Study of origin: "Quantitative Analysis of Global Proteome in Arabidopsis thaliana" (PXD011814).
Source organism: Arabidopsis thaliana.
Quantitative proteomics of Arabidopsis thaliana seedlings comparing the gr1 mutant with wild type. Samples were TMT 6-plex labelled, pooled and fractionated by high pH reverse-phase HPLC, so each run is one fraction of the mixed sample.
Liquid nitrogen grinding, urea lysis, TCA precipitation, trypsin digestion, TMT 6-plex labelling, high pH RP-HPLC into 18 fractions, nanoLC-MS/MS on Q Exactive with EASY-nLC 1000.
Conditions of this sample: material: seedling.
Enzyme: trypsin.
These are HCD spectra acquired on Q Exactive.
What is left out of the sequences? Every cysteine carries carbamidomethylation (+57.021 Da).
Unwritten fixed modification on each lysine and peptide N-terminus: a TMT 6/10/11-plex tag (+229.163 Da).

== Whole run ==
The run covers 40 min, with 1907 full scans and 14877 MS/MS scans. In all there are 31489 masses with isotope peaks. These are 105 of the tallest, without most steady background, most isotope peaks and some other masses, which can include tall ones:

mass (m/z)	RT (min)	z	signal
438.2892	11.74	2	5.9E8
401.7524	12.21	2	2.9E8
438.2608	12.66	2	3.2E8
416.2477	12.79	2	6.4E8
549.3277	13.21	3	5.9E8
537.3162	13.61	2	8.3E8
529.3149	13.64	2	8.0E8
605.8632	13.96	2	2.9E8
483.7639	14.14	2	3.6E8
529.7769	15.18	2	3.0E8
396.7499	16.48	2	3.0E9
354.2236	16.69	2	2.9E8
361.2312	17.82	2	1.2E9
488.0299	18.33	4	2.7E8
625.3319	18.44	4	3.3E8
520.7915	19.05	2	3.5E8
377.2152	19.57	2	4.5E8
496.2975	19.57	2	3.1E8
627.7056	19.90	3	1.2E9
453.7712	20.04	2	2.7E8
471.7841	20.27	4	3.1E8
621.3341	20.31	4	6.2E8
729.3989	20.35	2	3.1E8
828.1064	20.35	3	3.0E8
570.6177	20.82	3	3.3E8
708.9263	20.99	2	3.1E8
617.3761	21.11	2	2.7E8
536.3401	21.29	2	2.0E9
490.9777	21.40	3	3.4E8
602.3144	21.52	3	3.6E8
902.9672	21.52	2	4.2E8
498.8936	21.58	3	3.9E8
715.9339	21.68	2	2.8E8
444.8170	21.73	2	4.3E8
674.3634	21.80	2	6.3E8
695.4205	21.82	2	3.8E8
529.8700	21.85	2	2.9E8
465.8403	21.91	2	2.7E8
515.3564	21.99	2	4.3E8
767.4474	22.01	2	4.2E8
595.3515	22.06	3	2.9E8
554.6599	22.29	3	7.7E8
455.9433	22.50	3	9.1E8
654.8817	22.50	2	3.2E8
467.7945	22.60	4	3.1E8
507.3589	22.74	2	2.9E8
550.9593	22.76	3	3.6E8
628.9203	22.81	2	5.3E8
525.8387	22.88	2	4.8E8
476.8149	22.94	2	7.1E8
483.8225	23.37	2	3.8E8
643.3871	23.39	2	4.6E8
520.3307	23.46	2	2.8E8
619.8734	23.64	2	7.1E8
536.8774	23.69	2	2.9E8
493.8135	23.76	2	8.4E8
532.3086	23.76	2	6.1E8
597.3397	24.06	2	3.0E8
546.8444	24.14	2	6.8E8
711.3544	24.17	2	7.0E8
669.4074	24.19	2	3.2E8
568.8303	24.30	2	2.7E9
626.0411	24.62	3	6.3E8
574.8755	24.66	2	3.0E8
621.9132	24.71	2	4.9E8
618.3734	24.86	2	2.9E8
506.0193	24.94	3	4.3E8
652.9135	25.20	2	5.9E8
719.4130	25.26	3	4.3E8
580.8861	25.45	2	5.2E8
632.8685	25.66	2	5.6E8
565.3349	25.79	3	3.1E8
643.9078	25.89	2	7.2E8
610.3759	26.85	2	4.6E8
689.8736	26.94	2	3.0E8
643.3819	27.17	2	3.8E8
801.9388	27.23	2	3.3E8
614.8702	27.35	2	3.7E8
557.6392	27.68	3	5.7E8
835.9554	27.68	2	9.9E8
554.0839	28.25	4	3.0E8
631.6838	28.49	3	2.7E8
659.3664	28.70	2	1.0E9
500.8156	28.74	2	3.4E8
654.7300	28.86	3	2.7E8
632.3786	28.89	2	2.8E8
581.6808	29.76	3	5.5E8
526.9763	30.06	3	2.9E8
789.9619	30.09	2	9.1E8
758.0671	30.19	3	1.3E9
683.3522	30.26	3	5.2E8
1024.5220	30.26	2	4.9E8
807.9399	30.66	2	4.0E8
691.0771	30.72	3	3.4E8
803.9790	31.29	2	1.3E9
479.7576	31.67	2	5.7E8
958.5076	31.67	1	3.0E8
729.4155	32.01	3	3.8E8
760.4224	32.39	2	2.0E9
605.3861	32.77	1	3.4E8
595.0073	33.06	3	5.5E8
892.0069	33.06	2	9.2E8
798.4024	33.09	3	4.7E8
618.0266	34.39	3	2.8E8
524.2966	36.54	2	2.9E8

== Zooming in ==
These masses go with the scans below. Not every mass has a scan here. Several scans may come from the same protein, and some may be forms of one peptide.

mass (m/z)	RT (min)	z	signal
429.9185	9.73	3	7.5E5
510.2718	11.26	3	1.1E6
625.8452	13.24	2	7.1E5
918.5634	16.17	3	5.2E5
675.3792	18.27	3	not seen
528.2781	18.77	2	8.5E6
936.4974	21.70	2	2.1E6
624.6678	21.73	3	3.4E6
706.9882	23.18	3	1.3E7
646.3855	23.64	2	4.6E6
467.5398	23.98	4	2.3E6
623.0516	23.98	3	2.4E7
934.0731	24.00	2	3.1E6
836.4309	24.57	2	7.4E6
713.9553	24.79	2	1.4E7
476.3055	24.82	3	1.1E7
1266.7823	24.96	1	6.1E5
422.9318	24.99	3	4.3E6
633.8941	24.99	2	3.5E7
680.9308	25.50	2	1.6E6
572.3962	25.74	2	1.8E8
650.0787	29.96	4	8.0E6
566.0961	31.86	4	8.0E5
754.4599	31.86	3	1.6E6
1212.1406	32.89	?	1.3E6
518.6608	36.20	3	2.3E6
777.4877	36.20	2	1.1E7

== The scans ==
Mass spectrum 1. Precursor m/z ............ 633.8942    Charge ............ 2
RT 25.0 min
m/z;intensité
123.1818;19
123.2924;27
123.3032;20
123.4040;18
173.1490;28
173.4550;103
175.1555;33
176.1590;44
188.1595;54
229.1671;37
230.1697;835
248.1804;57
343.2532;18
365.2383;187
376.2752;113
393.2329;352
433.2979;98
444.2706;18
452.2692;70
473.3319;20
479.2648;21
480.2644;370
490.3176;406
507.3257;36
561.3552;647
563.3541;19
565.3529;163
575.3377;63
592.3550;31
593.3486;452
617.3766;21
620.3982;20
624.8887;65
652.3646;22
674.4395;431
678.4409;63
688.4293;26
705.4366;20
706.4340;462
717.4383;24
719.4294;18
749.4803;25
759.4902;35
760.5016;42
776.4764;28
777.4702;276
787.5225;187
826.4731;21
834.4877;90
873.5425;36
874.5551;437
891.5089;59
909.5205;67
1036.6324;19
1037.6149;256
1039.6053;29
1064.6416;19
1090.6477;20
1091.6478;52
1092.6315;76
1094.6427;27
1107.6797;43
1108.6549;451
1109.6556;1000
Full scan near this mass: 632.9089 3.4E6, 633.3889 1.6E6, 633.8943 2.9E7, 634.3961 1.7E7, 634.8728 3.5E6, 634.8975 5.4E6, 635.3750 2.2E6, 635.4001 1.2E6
What it could be:
1) YSLLAGGK 99%
Source protein: Heterodimeric geranylgeranyl pyrophosphate synthase large subunit 1, chloroplastic (GGPPS1, P34802) (or a close relative)
Fragment matches: y1 376.2752, y2 433.2979, y3 490.3176, y4 561.3552, y5 674.4395, y6 787.5225, y7 874.5551, b1 393.2329, b2 480.2644, b3 593.3486, b4 706.4340, b5 777.4702, b6 834.4877, b7 891.5089, b3-H2O 575.3377, a1 365.2383, a2 452.2692, a3 565.3529, a4 678.4409, precursor-H2O²⁺ 624.8887, intact tag 230.1697

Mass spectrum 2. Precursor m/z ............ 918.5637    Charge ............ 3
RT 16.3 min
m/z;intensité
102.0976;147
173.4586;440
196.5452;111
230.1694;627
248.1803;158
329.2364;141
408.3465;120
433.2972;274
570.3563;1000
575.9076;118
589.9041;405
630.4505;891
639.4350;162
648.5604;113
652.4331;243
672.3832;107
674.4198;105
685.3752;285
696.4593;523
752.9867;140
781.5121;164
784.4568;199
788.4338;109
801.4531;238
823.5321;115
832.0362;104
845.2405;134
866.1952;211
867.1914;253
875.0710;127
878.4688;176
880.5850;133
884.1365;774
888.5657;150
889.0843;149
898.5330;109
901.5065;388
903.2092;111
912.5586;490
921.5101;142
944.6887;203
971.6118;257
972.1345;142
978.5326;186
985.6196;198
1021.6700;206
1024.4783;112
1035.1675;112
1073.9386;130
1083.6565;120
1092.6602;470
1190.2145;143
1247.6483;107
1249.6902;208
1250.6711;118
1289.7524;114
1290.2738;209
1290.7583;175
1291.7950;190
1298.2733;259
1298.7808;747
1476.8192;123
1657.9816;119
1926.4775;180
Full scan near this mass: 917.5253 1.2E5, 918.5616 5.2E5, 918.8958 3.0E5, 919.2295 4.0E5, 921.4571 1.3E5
What it could be:
1) KKPHVNIGTIGHVDHGK 99%
Source protein: Elongation factor Tu, chloroplastic (TUFA, P17745)
Fragment matches: y2 433.2972, y3 570.3563, y4 685.3752, y5 784.4568, y6 921.5101, y7 978.5326, y10 1249.6902, y12 1476.8192, y13²⁺ 788.4338, b2 944.6887, b4²⁺ 589.9041, b5²⁺ 639.4350, b6²⁺ 696.4593, b8²⁺ 781.5121, b9²⁺ 832.0362, b10²⁺ 888.5657, b12²⁺ 985.6196, b13²⁺ 1035.1675, b14²⁺ 1092.6602, b9-NH3²⁺ 823.5321, b14-H2O²⁺ 1083.6565, precursor-H2O³⁺ 912.5586, intact tag 230.1694

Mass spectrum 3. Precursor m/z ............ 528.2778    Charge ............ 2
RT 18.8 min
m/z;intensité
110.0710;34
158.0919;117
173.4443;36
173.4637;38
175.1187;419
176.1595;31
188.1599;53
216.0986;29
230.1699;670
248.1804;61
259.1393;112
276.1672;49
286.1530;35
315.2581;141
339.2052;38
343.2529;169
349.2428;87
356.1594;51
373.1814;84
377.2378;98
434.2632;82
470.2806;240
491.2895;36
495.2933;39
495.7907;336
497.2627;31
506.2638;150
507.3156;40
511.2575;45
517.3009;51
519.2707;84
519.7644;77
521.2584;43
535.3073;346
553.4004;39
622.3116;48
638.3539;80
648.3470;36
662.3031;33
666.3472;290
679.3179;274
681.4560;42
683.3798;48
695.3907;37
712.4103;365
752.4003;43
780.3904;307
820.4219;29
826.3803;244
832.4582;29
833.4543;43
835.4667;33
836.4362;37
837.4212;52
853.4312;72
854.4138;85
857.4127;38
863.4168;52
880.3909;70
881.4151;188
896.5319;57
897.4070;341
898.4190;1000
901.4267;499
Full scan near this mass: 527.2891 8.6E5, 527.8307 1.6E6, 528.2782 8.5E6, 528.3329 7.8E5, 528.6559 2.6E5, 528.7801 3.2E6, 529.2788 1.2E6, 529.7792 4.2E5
What it could be:
1) FGTMNTR 99%
Source protein: Patched family protein (ATNPC1-2, F4JTN1)
Fragment matches: y1 175.1187, y2 276.1672, y6 679.3179, b1 377.2378, b2 434.2632, b3 535.3073, b4 666.3472, b5 780.3904, y1-NH3 158.0919, y2-NH3 259.1393, y3-NH3 373.1814, b3-H2O 517.3009, a1 349.2428, a3 507.3156, a4 638.3539, a5 752.4003, precursor-H2O²⁺ 519.2707, precursor-NH3²⁺ 519.7644, intact tag 230.1699

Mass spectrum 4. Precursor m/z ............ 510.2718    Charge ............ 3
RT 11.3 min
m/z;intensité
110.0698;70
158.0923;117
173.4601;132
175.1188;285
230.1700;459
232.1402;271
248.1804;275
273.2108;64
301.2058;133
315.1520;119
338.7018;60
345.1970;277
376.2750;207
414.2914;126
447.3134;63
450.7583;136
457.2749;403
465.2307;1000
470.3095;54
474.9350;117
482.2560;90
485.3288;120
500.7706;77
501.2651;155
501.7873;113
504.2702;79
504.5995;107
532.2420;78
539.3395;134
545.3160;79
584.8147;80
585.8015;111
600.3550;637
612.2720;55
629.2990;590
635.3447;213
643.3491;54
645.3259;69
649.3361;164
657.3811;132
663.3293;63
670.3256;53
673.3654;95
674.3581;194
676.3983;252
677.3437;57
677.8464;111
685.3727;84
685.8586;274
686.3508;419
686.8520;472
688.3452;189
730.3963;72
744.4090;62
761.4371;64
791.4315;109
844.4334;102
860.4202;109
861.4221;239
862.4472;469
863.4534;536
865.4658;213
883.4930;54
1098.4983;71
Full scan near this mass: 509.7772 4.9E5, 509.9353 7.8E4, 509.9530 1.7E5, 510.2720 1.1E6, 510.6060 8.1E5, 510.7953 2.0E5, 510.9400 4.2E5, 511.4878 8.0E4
What it could be:
1) AIADGSRPGNEGR 99%
Source protein: Alanine--tRNA ligase (ALATS, P36428)
Fragment matches: y1 175.1188, y2 232.1402, y5 532.2420, y6 629.2990, y6²⁺ 315.1520, y9²⁺ 465.2307, b1 301.2058, b2 414.2914, b3 485.3288, b4 600.3550, b5 657.3811, b6 744.4090, b7²⁺ 450.7583, b10²⁺ 584.8147, b11²⁺ 649.3361, b12²⁺ 677.8464, y1-NH3 158.0923, y6-NH3 612.2720, y11-NH3 1098.4983, a1 273.2108, precursor-H2O³⁺ 504.2702, precursor-NH3³⁺ 504.5995, intact tag 230.1700

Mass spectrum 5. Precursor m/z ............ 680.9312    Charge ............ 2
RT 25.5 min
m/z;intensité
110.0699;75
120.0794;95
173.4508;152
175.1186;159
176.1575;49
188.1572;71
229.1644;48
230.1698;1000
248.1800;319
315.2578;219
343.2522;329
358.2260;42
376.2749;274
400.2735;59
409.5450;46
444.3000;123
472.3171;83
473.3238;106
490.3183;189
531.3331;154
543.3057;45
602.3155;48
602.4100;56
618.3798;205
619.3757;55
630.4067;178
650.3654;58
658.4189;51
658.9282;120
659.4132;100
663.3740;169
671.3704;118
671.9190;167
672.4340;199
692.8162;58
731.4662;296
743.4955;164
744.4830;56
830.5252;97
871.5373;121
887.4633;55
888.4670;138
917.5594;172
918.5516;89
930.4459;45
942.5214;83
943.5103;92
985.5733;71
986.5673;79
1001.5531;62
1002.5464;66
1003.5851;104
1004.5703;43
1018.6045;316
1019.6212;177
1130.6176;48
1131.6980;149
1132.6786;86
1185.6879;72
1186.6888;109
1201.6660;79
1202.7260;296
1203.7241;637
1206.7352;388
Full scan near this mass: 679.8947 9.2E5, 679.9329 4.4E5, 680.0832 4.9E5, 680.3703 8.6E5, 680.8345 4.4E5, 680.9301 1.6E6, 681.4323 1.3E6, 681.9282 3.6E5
What it could be:
1) LTSVLQNK 99%
Source protein: Alanine--tRNA ligase (ALATS, P36428)
Fragment matches: y1 376.2749, y2 490.3183, y3 618.3798, y4 731.4662, y5 830.5252, y6 917.5594, y7 1018.6045, b1 343.2522, b2 444.3000, b3 531.3331, b4 630.4067, b5 743.4955, b6 871.5373, b7 985.5733, a1 315.2578, a4 602.4100, precursor-H2O²⁺ 671.9190, intact tag 230.1698

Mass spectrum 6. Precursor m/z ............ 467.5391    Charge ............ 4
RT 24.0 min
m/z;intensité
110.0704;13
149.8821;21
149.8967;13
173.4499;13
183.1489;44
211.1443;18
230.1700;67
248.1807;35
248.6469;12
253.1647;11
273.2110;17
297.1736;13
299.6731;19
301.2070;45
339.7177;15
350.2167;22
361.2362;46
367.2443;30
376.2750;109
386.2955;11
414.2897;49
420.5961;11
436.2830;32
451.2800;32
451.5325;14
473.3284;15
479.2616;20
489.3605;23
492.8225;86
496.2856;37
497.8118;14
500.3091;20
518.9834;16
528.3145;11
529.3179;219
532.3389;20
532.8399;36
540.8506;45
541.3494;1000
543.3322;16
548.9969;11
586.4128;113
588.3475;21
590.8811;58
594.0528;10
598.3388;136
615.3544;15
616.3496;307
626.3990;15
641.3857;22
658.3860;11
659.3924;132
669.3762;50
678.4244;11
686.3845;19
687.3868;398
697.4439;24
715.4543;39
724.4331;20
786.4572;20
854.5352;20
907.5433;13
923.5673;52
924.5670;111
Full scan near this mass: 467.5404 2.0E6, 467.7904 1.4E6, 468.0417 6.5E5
What it could be:
1) ALDSAVPLREPLK 99%
Source protein: Heterodimeric geranylgeranyl pyrophosphate synthase large subunit 1, chloroplastic (GGPPS1, P34802)
Fragment matches: y1 376.2750, y2 489.3605, y3 586.4128, y4 715.4543, y5²⁺ 436.2830, y6²⁺ 492.8225, y7²⁺ 541.3494, y7³⁺ 361.2362, y8²⁺ 590.8811, y9²⁺ 626.3990, b1 301.2070, b2 414.2897, b3 529.3179, b4 616.3496, b5 687.3868, b6 786.4572, y4-H2O 697.4439, y5-NH3 854.5352, y7-H2O²⁺ 532.3389, y7-NH3²⁺ 532.8399, b4-H2O 598.3388, b5-H2O 669.3762, a1 273.2110, a2 386.2955, a5 659.3924, internal PL-CO 183.1489, internal PL 211.1443, internal PLR 367.2443, internal PLRE 496.2856, intact tag 230.1700

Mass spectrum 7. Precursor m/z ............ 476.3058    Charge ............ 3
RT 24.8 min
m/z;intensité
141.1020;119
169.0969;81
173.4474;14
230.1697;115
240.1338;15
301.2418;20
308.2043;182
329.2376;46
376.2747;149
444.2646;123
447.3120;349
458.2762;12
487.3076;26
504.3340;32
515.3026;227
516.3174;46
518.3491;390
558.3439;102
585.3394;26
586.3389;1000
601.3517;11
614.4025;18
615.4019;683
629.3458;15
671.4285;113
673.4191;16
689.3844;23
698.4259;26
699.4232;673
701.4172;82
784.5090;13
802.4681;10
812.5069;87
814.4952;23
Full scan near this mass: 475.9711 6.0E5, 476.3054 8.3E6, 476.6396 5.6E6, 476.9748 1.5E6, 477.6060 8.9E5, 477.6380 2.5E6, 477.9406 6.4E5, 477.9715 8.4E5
What it could be:
1) VDAAIIPAAK 99%
Source protein: Alanine--tRNA ligase (ALATS, P36428)
Fragment matches: y1 376.2747, y2 447.3120, y3 518.3491, y4 615.4019, y4²⁺ 308.2043, b1 329.2376, b2 444.2646, b3 515.3026, b4 586.3389, b5 699.4232, b6 812.5069, a1 301.2418, a3 487.3076, a4 558.3439, a5 671.4285, a6 784.5090, internal PA-CO 141.1020, internal PA 169.0969, internal PAA 240.1338, intact tag 230.1697

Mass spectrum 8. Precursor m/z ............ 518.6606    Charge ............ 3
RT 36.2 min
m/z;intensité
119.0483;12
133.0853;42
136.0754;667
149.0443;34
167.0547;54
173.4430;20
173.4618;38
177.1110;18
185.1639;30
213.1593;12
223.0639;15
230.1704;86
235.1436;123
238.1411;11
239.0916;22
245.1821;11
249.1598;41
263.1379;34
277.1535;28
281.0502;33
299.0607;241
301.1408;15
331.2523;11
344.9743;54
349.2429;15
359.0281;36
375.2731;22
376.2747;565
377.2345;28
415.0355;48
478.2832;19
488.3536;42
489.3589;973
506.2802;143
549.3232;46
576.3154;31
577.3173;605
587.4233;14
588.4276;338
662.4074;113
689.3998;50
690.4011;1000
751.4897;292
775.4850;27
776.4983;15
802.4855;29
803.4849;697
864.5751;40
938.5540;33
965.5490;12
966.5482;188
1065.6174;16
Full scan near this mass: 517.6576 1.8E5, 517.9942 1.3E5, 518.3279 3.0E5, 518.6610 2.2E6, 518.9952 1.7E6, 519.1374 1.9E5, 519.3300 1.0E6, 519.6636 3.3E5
What it could be:
1) FEAIIYVLK 99%
Source protein: Elongation factor Tu, chloroplastic (TUFA, P17745)
Fragment matches: y1 376.2747, y2 489.3589, y2²⁺ 245.1821, y3 588.4276, y4 751.4897, y5 864.5751, b1 377.2345, b2 506.2802, b3 577.3173, b4 690.4011, b5 803.4849, b6 966.5482, b7 1065.6174, a1 349.2429, a2 478.2832, a3 549.3232, a4 662.4074, a5 775.4850, a6 938.5540, internal VL-CO 185.1639, internal VL 213.1593, internal YV-CO 235.1436, internal IY-CO 249.1598, internal YV 263.1379, internal IY 277.1535, immonium Y 136.0754, intact tag 230.1704

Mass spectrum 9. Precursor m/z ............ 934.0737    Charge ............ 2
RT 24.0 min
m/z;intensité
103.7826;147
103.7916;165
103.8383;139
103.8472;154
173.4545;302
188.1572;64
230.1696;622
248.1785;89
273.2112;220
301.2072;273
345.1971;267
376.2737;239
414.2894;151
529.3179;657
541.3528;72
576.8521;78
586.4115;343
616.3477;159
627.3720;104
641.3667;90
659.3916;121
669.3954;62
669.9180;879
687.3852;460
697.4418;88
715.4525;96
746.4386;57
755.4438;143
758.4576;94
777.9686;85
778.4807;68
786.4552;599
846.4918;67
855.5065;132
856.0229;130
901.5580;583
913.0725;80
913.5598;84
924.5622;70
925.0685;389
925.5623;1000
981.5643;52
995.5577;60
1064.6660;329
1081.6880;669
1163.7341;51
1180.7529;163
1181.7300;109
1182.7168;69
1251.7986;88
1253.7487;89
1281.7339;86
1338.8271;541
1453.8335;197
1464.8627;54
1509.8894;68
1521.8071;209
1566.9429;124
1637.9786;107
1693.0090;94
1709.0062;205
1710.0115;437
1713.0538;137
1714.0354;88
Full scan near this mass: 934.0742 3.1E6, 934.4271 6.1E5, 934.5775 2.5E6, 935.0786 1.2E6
The same neutral mass as scan 6, at another charge and at about the same time. Shared peaks include scan 6's b3, b4, b5, b6, y1, y3, y4 and y7²⁺.
What it could be:
1) ALDSAVPLREPLK 99%
Source protein: Heterodimeric geranylgeranyl pyrophosphate synthase large subunit 1, chloroplastic (GGPPS1, P34802)
Fragment matches: y1 376.2737, y3 586.4115, y4 715.4525, y7 1081.6880, y7²⁺ 541.3528, y8 1180.7529, y9 1251.7986, y10 1338.8271, y10²⁺ 669.9180, y12 1566.9429, b1 301.2072, b2 414.2894, b3 529.3179, b4 616.3477, b5 687.3852, b6 786.4552, b9²⁺ 576.8521, b10 1281.7339, b10²⁺ 641.3667, b12²⁺ 746.4386, y4-H2O 697.4418, y7-NH3 1064.6660, y8-NH3 1163.7341, a1 273.2112, a5 659.3916, a6 758.4576, precursor-H2O²⁺ 925.0685, precursor-NH3²⁺ 925.5623, intact tag 230.1696

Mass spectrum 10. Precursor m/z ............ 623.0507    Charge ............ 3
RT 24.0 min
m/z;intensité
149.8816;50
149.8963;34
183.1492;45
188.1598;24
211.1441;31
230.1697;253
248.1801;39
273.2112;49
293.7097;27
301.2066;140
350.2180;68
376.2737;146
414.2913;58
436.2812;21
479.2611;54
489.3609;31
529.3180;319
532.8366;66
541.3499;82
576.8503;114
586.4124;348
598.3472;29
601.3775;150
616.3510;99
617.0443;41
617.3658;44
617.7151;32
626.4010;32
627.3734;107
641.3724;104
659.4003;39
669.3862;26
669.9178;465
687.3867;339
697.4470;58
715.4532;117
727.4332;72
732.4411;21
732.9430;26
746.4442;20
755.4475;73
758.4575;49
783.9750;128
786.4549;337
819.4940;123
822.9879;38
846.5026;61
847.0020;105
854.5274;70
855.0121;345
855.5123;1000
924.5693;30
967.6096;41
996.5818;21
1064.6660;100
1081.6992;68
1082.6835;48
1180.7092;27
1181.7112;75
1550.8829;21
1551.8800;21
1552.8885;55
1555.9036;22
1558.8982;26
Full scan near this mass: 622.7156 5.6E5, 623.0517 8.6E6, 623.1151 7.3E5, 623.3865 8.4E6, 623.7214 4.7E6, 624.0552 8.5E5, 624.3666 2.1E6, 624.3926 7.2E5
Same neutral mass as scan 9, in a different charge state and at about the same time. Recurring here: that scan's b10²⁺, b12²⁺, y1, y3, y4, y7, y7²⁺ and y10²⁺.
What it could be:
1) ALDSAVPLREPLK 99%
Source protein: Heterodimeric geranylgeranyl pyrophosphate synthase large subunit 1, chloroplastic (GGPPS1, P34802)
Fragment matches: y1 376.2737, y2 489.3609, y3 586.4124, y3²⁺ 293.7097, y4 715.4532, y5²⁺ 436.2812, y7 1081.6992, y7²⁺ 541.3499, y9²⁺ 626.4010, y10²⁺ 669.9178, y11²⁺ 727.4332, y12²⁺ 783.9750, b1 301.2066, b2 414.2913, b3 529.3180, b4 616.3510, b5 687.3867, b6 786.4549, b9²⁺ 576.8503, b10²⁺ 641.3724, b12²⁺ 746.4442, y4-H2O 697.4470, y5-NH3 854.5274, y6-NH3 967.6096, y7-NH3 1064.6660, y7-NH3²⁺ 532.8366, a1 273.2112, a6 758.4575, precursor-H2O³⁺ 617.0443, internal PL-CO 183.1492, internal PL 211.1441, intact tag 230.1697

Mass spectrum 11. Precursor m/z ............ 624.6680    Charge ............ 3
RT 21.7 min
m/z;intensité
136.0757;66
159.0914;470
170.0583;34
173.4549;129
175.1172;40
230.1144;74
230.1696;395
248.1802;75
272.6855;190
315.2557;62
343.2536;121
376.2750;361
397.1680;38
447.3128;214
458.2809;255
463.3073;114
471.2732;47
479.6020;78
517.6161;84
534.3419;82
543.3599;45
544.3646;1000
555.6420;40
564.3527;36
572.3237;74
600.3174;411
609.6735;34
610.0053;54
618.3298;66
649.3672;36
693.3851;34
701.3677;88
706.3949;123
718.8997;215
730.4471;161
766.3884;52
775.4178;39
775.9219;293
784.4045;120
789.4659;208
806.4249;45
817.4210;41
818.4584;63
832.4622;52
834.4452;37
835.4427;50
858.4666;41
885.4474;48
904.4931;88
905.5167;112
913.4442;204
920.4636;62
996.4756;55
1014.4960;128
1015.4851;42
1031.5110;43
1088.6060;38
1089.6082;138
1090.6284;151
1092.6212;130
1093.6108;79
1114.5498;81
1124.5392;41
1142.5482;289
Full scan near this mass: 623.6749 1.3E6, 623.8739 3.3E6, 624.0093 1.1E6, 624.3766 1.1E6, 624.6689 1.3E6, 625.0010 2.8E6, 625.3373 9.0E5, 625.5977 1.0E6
What it could be:
1) PGSEPSETQWPAK 99%
Source protein: Alanine--tRNA ligase (ALATS, P36428)
Fragment matches: y1 376.2750, y2 447.3128, y3 544.3646, y3²⁺ 272.6855, y4 730.4471, y7 1088.6060, y10²⁺ 701.3677, b3 471.2732, b4 600.3174, b6 784.4045, b7 913.4442, b8 1014.4960, b9 1142.5482, b6-H2O 766.3884, b8-H2O 996.4756, b9-H2O 1124.5392, a4 572.3237, a7 885.4474, a9 1114.5498, internal TQ 230.1144, immonium W 159.0914, intact tag 230.1696

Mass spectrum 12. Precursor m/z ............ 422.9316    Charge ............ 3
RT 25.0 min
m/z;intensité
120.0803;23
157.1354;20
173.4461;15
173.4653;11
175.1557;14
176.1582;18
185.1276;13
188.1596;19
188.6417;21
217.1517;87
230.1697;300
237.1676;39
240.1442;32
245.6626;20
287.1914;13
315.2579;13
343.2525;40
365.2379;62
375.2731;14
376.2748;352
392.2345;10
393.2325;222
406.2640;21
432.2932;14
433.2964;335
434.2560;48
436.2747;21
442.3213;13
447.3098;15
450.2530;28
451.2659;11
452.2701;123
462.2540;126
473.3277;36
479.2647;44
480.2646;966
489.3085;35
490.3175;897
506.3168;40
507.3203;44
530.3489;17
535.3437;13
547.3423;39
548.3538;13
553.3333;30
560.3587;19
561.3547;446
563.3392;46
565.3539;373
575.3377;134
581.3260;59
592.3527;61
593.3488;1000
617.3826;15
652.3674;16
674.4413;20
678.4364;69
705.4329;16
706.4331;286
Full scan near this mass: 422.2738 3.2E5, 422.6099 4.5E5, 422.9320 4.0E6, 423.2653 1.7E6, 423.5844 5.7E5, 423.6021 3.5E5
Same neutral mass as scan 1, in a different charge state and at about the same time. Recurring here: that scan's b2, b3, b4, y1, y2, y3, y4 and y5.
What it could be:
1) YSLLAGGK 99%
Source protein: Heterodimeric geranylgeranyl pyrophosphate synthase large subunit 1, chloroplastic (GGPPS1, P34802) (or a close relative)
Fragment matches: y1 376.2748, y1²⁺ 188.6417, y2 433.2964, y2²⁺ 217.1517, y3 490.3175, y3²⁺ 245.6626, y4 561.3547, y5 674.4413, b1 393.2325, b2 480.2646, b3 593.3488, b4 706.4331, b2-H2O 462.2540, b3-H2O 575.3377, a1 365.2379, a2 452.2701, a3 565.3539, a4 678.4364, internal LA 185.1276, intact tag 230.1697
Probably co-isolated: GFFASGPK [z=3] - b2 434.2560, y2 473.3277, y3 530.3489, b3 581.3260, y4 617.3826, b4 652.3674

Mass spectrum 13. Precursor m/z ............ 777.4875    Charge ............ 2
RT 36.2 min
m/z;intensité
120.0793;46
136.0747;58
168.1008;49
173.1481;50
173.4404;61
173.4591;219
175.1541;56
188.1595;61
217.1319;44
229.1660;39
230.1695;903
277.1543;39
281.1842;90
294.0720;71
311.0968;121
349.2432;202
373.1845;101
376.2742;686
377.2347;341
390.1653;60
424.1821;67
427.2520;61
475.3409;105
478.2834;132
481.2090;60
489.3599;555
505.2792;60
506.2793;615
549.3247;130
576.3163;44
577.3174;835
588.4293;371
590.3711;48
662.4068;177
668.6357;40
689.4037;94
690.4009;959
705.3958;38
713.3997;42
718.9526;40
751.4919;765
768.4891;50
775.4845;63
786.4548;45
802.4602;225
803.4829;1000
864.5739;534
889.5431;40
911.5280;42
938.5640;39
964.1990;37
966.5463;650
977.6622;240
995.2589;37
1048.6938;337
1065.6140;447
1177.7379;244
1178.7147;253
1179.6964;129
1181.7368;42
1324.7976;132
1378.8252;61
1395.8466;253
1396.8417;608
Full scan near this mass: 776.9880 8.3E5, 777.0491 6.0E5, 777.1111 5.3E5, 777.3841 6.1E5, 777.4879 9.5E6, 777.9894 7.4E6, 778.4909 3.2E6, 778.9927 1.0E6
Same neutral mass as scan 8, in a different charge state and at about the same time. The peaks in common include scan 8's b5, b6, b7, y1, y2, y3, y4 and y5.
What it could be:
1) FEAIIYVLK 99%
Source protein: Elongation factor Tu, chloroplastic (TUFA, P17745)
Fragment matches: y1 376.2742, y2 489.3599, y3 588.4293, y4 751.4919, y5 864.5739, y6 977.6622, y7 1048.6938, y8 1177.7379, b1 377.2347, b2 506.2793, b3 577.3174, b4 690.4009, b5 803.4829, b6 966.5463, b7 1065.6140, b8 1178.7147, a1 349.2432, a2 478.2834, a3 549.3247, a4 662.4068, a5 775.4845, precursor-H2O²⁺ 768.4891, internal IY 277.1543, internal EAII 427.2520, immonium F 120.0793, immonium Y 136.0747, intact tag 230.1695

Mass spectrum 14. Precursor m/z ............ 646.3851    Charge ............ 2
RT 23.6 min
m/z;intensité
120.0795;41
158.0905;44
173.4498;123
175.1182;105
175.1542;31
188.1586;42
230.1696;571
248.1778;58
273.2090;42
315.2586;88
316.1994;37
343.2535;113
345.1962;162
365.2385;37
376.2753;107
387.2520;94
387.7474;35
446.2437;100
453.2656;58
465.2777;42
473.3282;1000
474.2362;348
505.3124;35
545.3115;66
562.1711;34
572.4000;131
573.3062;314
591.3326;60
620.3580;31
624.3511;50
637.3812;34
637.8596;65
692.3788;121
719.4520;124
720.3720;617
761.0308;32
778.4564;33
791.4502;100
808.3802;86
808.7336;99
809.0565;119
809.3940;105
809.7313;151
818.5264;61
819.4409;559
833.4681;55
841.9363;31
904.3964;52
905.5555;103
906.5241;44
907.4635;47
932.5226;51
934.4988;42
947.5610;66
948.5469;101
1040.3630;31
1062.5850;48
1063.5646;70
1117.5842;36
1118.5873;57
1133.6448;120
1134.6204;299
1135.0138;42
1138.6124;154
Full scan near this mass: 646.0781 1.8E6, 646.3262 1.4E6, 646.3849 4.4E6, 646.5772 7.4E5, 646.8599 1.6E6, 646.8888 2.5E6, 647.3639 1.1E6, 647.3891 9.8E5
What it could be:
1) DEVFVPK 99%
Source protein: Delta(12)-fatty-acid desaturase (FAD2, P46313)
Fragment matches: y1 376.2753, y2 473.3282, y3 572.4000, y4 719.4520, y5 818.5264, y6 947.5610, b1 345.1962, b2 474.2362, b3 573.3062, b4 720.3720, b5 819.4409, y6-H2O²⁺ 465.2777, a2 446.2437, a3 545.3115, a4 692.3788, a5 791.4502, precursor-H2O²⁺ 637.3812, precursor-NH3²⁺ 637.8596, immonium F 120.0795, intact tag 230.1696

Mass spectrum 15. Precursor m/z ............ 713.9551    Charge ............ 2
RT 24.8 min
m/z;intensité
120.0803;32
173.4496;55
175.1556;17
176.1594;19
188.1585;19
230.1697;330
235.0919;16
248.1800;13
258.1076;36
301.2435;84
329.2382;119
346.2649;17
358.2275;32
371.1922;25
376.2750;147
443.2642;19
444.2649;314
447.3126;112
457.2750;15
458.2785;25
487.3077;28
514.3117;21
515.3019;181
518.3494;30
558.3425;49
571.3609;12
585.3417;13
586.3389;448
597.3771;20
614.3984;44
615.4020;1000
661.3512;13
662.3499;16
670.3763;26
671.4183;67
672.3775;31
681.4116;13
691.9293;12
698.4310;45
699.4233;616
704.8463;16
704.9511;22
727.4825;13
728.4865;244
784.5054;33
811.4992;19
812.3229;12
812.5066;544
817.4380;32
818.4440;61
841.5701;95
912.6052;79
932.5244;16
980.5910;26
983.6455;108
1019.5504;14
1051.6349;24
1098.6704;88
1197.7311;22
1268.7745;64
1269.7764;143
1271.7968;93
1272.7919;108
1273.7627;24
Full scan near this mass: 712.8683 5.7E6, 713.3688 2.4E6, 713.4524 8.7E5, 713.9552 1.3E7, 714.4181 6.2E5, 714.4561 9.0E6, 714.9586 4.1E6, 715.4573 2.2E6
The same neutral mass as scan 7, in a different charge state and at about the same time. Recurring here: scan 7's b3, b4, b5, b6, y1, y2, y3 and y4.
What it could be:
1) VDAAIIPAAK 99%
Source protein: Alanine--tRNA ligase (ALATS, P36428)
Fragment matches: y1 376.2750, y2 447.3126, y3 518.3494, y4 615.4020, y5 728.4865, y6 841.5701, y7 912.6052, y8 983.6455, y9 1098.6704, b1 329.2382, b2 444.2649, b3 515.3019, b4 586.3389, b5 699.4233, b6 812.5066, b8 980.5910, b9 1051.6349, b5-H2O 681.4116, a1 301.2435, a3 487.3077, a4 558.3425, precursor-H2O²⁺ 704.9511, internal DAA 258.1076, internal DAAI 371.1922, intact tag 230.1697

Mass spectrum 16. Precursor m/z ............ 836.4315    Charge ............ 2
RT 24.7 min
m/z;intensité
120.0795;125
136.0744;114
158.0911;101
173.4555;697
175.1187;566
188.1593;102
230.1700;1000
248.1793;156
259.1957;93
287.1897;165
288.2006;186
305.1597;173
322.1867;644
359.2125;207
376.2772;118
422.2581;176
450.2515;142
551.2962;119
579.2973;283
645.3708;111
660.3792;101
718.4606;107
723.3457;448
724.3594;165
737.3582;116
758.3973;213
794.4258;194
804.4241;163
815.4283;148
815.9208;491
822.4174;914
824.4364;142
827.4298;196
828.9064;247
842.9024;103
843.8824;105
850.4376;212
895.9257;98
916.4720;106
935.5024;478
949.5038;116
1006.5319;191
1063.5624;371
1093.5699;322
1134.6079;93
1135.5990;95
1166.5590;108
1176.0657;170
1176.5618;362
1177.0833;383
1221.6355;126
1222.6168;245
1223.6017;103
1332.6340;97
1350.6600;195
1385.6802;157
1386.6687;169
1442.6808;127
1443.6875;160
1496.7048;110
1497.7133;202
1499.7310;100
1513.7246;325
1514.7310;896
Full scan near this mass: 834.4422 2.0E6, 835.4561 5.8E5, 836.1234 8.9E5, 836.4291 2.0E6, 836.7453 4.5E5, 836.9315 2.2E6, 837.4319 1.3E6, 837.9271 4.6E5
What it could be:
1) GYESGVIQASEFR 99%
Source protein: Patched family protein (ATNPC1-2, F4JTN1)
Fragment matches: y1 175.1187, y2 322.1867, y6 737.3582, y7 850.4376, y8 949.5038, y9 1006.5319, y10 1093.5699, y11 1222.6168, y12 1385.6802, b1 287.1897, b2 450.2515, b3 579.2973, b5 723.3457, b6 822.4174, b7 935.5024, b8 1063.5624, b9 1134.6079, b10 1221.6355, b11 1350.6600, b12 1497.7133, y1-NH3 158.0911, y2-NH3 305.1597, b6-H2O 804.4241, a1 259.1957, a2 422.2581, a3 551.2962, a6 794.4258, precursor-H2O²⁺ 827.4298, immonium F 120.0795, immonium Y 136.0744, intact tag 230.1700

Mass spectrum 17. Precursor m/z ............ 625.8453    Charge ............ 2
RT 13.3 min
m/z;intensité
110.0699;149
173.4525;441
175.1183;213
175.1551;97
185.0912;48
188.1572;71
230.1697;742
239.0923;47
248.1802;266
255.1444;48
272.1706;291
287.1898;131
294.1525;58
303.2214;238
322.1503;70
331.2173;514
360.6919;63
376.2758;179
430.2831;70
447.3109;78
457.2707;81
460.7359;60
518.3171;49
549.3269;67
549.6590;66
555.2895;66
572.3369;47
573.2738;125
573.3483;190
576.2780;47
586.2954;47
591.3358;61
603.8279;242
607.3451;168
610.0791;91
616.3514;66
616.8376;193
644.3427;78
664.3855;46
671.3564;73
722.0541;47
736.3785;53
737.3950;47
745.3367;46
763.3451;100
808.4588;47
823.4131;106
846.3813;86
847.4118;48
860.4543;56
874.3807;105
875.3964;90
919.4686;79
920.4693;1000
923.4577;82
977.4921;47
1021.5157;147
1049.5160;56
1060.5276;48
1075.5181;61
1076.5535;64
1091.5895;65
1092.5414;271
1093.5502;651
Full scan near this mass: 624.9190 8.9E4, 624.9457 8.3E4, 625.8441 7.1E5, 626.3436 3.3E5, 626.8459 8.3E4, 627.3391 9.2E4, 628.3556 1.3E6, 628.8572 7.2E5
What it could be:
1) TPSECAK 99%
Source protein: Leucine-rich repeat (LRR) family protein (AN1_LOCUS4092, A0A654EST8)
Fragment matches: y1 376.2758, y2 447.3109, y3 607.3451, y4 736.3785, y5 823.4131, y6 920.4693, y6²⁺ 460.7359, b1 331.2173, b4 644.3427, b6 875.3964, y2-NH3 430.2831, a1 303.2214, a4 616.3514, a6 847.4118, precursor-H2O²⁺ 616.8376, intact tag 230.1697

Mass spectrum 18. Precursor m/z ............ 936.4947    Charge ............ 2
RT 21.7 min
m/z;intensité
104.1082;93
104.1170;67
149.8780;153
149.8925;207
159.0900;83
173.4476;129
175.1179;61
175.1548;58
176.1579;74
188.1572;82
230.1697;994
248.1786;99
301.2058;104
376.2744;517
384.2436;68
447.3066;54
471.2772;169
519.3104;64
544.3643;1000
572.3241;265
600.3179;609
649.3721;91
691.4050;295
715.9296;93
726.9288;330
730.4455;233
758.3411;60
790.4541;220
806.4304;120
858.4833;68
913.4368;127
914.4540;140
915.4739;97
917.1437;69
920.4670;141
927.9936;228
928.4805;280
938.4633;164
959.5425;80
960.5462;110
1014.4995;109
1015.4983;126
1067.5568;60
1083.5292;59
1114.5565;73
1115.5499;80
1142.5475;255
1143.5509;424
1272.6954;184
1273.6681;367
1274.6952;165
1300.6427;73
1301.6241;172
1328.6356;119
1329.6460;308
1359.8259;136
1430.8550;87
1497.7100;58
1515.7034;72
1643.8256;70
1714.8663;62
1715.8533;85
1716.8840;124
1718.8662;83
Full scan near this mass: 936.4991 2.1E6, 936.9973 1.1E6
The same neutral mass as scan 11, in a different charge state and at about the same time. The peaks in common include scan 11's b4, b7, b8, b9, y1, y2, y3 and y4.
What it could be:
1) PGSEPSETQWPAK 99%
Source protein: Alanine--tRNA ligase (ALATS, P36428)
Fragment matches: y1 376.2744, y2 447.3066, y3 544.3643, y4 730.4455, y6 959.5425, y9 1272.6954, b2 384.2436, b3 471.2772, b4 600.3179, b7 913.4368, b8 1014.4995, b9 1142.5475, b10 1328.6356, a4 572.3241, a9 1114.5565, a10 1300.6427, precursor-NH3²⁺ 927.9936, immonium W 159.0900, intact tag 230.1697, b8 M+1 1015.4983

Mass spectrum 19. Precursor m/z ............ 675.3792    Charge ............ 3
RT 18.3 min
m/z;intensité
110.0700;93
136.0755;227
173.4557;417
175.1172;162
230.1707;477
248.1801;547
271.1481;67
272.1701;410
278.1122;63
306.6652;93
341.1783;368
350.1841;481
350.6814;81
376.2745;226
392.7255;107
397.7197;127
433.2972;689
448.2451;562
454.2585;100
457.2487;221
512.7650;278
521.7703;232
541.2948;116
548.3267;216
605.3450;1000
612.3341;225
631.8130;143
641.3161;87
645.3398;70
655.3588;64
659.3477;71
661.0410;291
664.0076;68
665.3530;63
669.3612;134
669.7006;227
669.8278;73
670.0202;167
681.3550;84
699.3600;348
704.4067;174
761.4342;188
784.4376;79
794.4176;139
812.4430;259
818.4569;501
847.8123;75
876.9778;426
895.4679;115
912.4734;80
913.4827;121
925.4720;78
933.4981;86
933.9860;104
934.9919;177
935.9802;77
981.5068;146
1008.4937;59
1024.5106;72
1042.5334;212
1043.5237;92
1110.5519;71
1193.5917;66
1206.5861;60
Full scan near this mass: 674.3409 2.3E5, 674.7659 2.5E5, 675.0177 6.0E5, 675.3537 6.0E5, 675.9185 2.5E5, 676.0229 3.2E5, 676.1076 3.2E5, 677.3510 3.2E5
What it could be: no confident match

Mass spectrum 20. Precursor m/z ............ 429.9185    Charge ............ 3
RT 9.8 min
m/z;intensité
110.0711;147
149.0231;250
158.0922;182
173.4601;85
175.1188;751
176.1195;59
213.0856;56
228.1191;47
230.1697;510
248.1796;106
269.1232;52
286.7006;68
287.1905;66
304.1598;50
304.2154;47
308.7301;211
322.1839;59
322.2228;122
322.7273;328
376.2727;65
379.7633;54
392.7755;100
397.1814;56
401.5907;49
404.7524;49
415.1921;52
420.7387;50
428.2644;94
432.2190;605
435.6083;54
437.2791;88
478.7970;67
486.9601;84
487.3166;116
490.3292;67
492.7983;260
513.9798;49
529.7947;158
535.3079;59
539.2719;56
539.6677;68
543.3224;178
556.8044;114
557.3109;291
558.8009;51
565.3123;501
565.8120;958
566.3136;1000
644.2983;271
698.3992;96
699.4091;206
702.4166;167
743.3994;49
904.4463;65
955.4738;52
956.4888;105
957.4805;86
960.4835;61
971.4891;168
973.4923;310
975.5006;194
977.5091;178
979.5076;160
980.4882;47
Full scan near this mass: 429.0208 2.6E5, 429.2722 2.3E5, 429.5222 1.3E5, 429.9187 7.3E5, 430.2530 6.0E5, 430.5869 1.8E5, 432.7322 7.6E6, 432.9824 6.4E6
What it could be:
1) GKPDQER 70%
Source protein: Leucine-rich repeat (LRR) family protein (AN1_LOCUS4092, A0A654EST8), if the peptide is right
Fragment matches: y1 175.1188, y2 304.1598, y3 432.2190, y5 644.2983, b1 287.1905, b2²⁺ 322.7273, b5²⁺ 492.7983, b6²⁺ 557.3109, y1-NH3 158.0922, y3-NH3 415.1921, internal KPDQ 698.3992, intact tag 230.1697

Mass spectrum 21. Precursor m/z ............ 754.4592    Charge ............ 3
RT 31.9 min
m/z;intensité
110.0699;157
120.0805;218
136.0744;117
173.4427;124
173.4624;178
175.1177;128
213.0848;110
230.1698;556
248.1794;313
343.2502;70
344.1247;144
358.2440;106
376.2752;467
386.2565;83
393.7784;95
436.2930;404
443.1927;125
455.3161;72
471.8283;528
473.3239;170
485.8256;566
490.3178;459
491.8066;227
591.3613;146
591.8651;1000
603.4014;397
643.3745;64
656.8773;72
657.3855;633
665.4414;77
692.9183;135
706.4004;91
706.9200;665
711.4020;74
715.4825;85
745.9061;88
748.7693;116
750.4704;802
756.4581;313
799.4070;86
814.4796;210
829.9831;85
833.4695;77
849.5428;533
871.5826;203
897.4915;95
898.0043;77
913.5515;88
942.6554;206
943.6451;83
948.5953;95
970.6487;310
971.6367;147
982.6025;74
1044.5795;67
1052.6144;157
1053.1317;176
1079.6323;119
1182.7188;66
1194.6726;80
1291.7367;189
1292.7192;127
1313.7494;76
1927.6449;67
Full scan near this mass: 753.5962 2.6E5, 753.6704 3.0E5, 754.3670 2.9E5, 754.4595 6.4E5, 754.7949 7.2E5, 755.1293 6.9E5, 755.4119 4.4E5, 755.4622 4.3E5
What it could be:
1) KQVGVPDMVVFLNK 99%
Source protein: Elongation factor Tu, chloroplastic (TUFA, P17745)
Fragment matches: y1 376.2752, y2 490.3178, y3 603.4014, y4 750.4704, y5 849.5428, y6 948.5953, y7 1079.6323, y8 1194.6726, y9 1291.7367, b2 715.4825, b2²⁺ 358.2440, b4 871.5826, b4²⁺ 436.2930, b5 970.6487, b5²⁺ 485.8256, b7 1182.7188, b7²⁺ 591.8651, b8 1313.7494, b8²⁺ 657.3855, b9²⁺ 706.9200, b10²⁺ 756.4581, b11²⁺ 829.9831, internal PD 213.0848, internal PDM 344.1247, internal VPDM 443.1927, immonium F 120.0805, intact tag 230.1698

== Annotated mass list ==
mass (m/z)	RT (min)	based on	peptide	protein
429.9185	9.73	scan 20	GKPDQER (uncertain)	Leucine-rich repeat (LRR) family protein (A0A654EST8), if the peptide is right
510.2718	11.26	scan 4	AIADGSRPGNEGR	ALATS
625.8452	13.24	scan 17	TPSECAK	Leucine-rich repeat (LRR) family protein (A0A654EST8)
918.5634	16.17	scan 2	KKPHVNIGTIGHVDHGK	TUFA
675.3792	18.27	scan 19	unlabelled	-
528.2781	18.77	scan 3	FGTMNTR	ATNPC1-2
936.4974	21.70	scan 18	PGSEPSETQWPAK	ALATS
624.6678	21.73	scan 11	PGSEPSETQWPAK	ALATS
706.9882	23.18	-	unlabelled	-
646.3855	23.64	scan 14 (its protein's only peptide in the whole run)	DEVFVPK	FAD2 (rests on one peptide)
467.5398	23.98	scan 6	ALDSAVPLREPLK	GGPPS1
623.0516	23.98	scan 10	ALDSAVPLREPLK	GGPPS1
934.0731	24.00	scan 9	ALDSAVPLREPLK	GGPPS1
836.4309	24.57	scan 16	GYESGVIQASEFR	ATNPC1-2
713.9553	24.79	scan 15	VDAAIIPAAK	ALATS
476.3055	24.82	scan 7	VDAAIIPAAK	ALATS
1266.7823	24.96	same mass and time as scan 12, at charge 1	YSLLAGGK	GGPPS1 (or a close relative)
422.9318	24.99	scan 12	YSLLAGGK	GGPPS1 (or a close relative)
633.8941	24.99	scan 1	YSLLAGGK	GGPPS1 (or a close relative)
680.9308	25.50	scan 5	LTSVLQNK	ALATS
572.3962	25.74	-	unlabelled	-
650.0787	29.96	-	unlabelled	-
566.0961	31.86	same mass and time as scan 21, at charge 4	KQVGVPDMVVFLNK	TUFA
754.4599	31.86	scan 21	KQVGVPDMVVFLNK	TUFA
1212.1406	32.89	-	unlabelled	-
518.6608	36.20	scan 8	FEAIIYVLK	TUFA
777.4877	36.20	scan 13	FEAIIYVLK	TUFA

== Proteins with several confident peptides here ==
- Scans 1, 6, 9, 10 and 12: 2 peptides of Heterodimeric geranylgeranyl pyrophosphate synthase large subunit 1, chloroplastic (GGPPS1, P34802). These scans cover residues 90-102 and 109-116 of its 371 residues. 1 of the peptides could also come from a close relative.
- Scans 2, 8, 13 and 21: 3 peptides of Elongation factor Tu, chloroplastic (TUFA, P17745). These scans cover residues 76-92, 191-204 and 382-390 of its 476 residues.
- Scans 3 and 16: 2 peptides of Patched family protein (ATNPC1-2, F4JTN1). These scans cover residues 169-175 and 1057-1069 of its 1297 residues.
- Scans 4, 5, 7, 11, 15 and 18: 4 peptides of Alanine--tRNA ligase (ALATS, P36428). These scans cover residues 50-62, 300-307, 361-373 and 838-847 of its 1003 residues.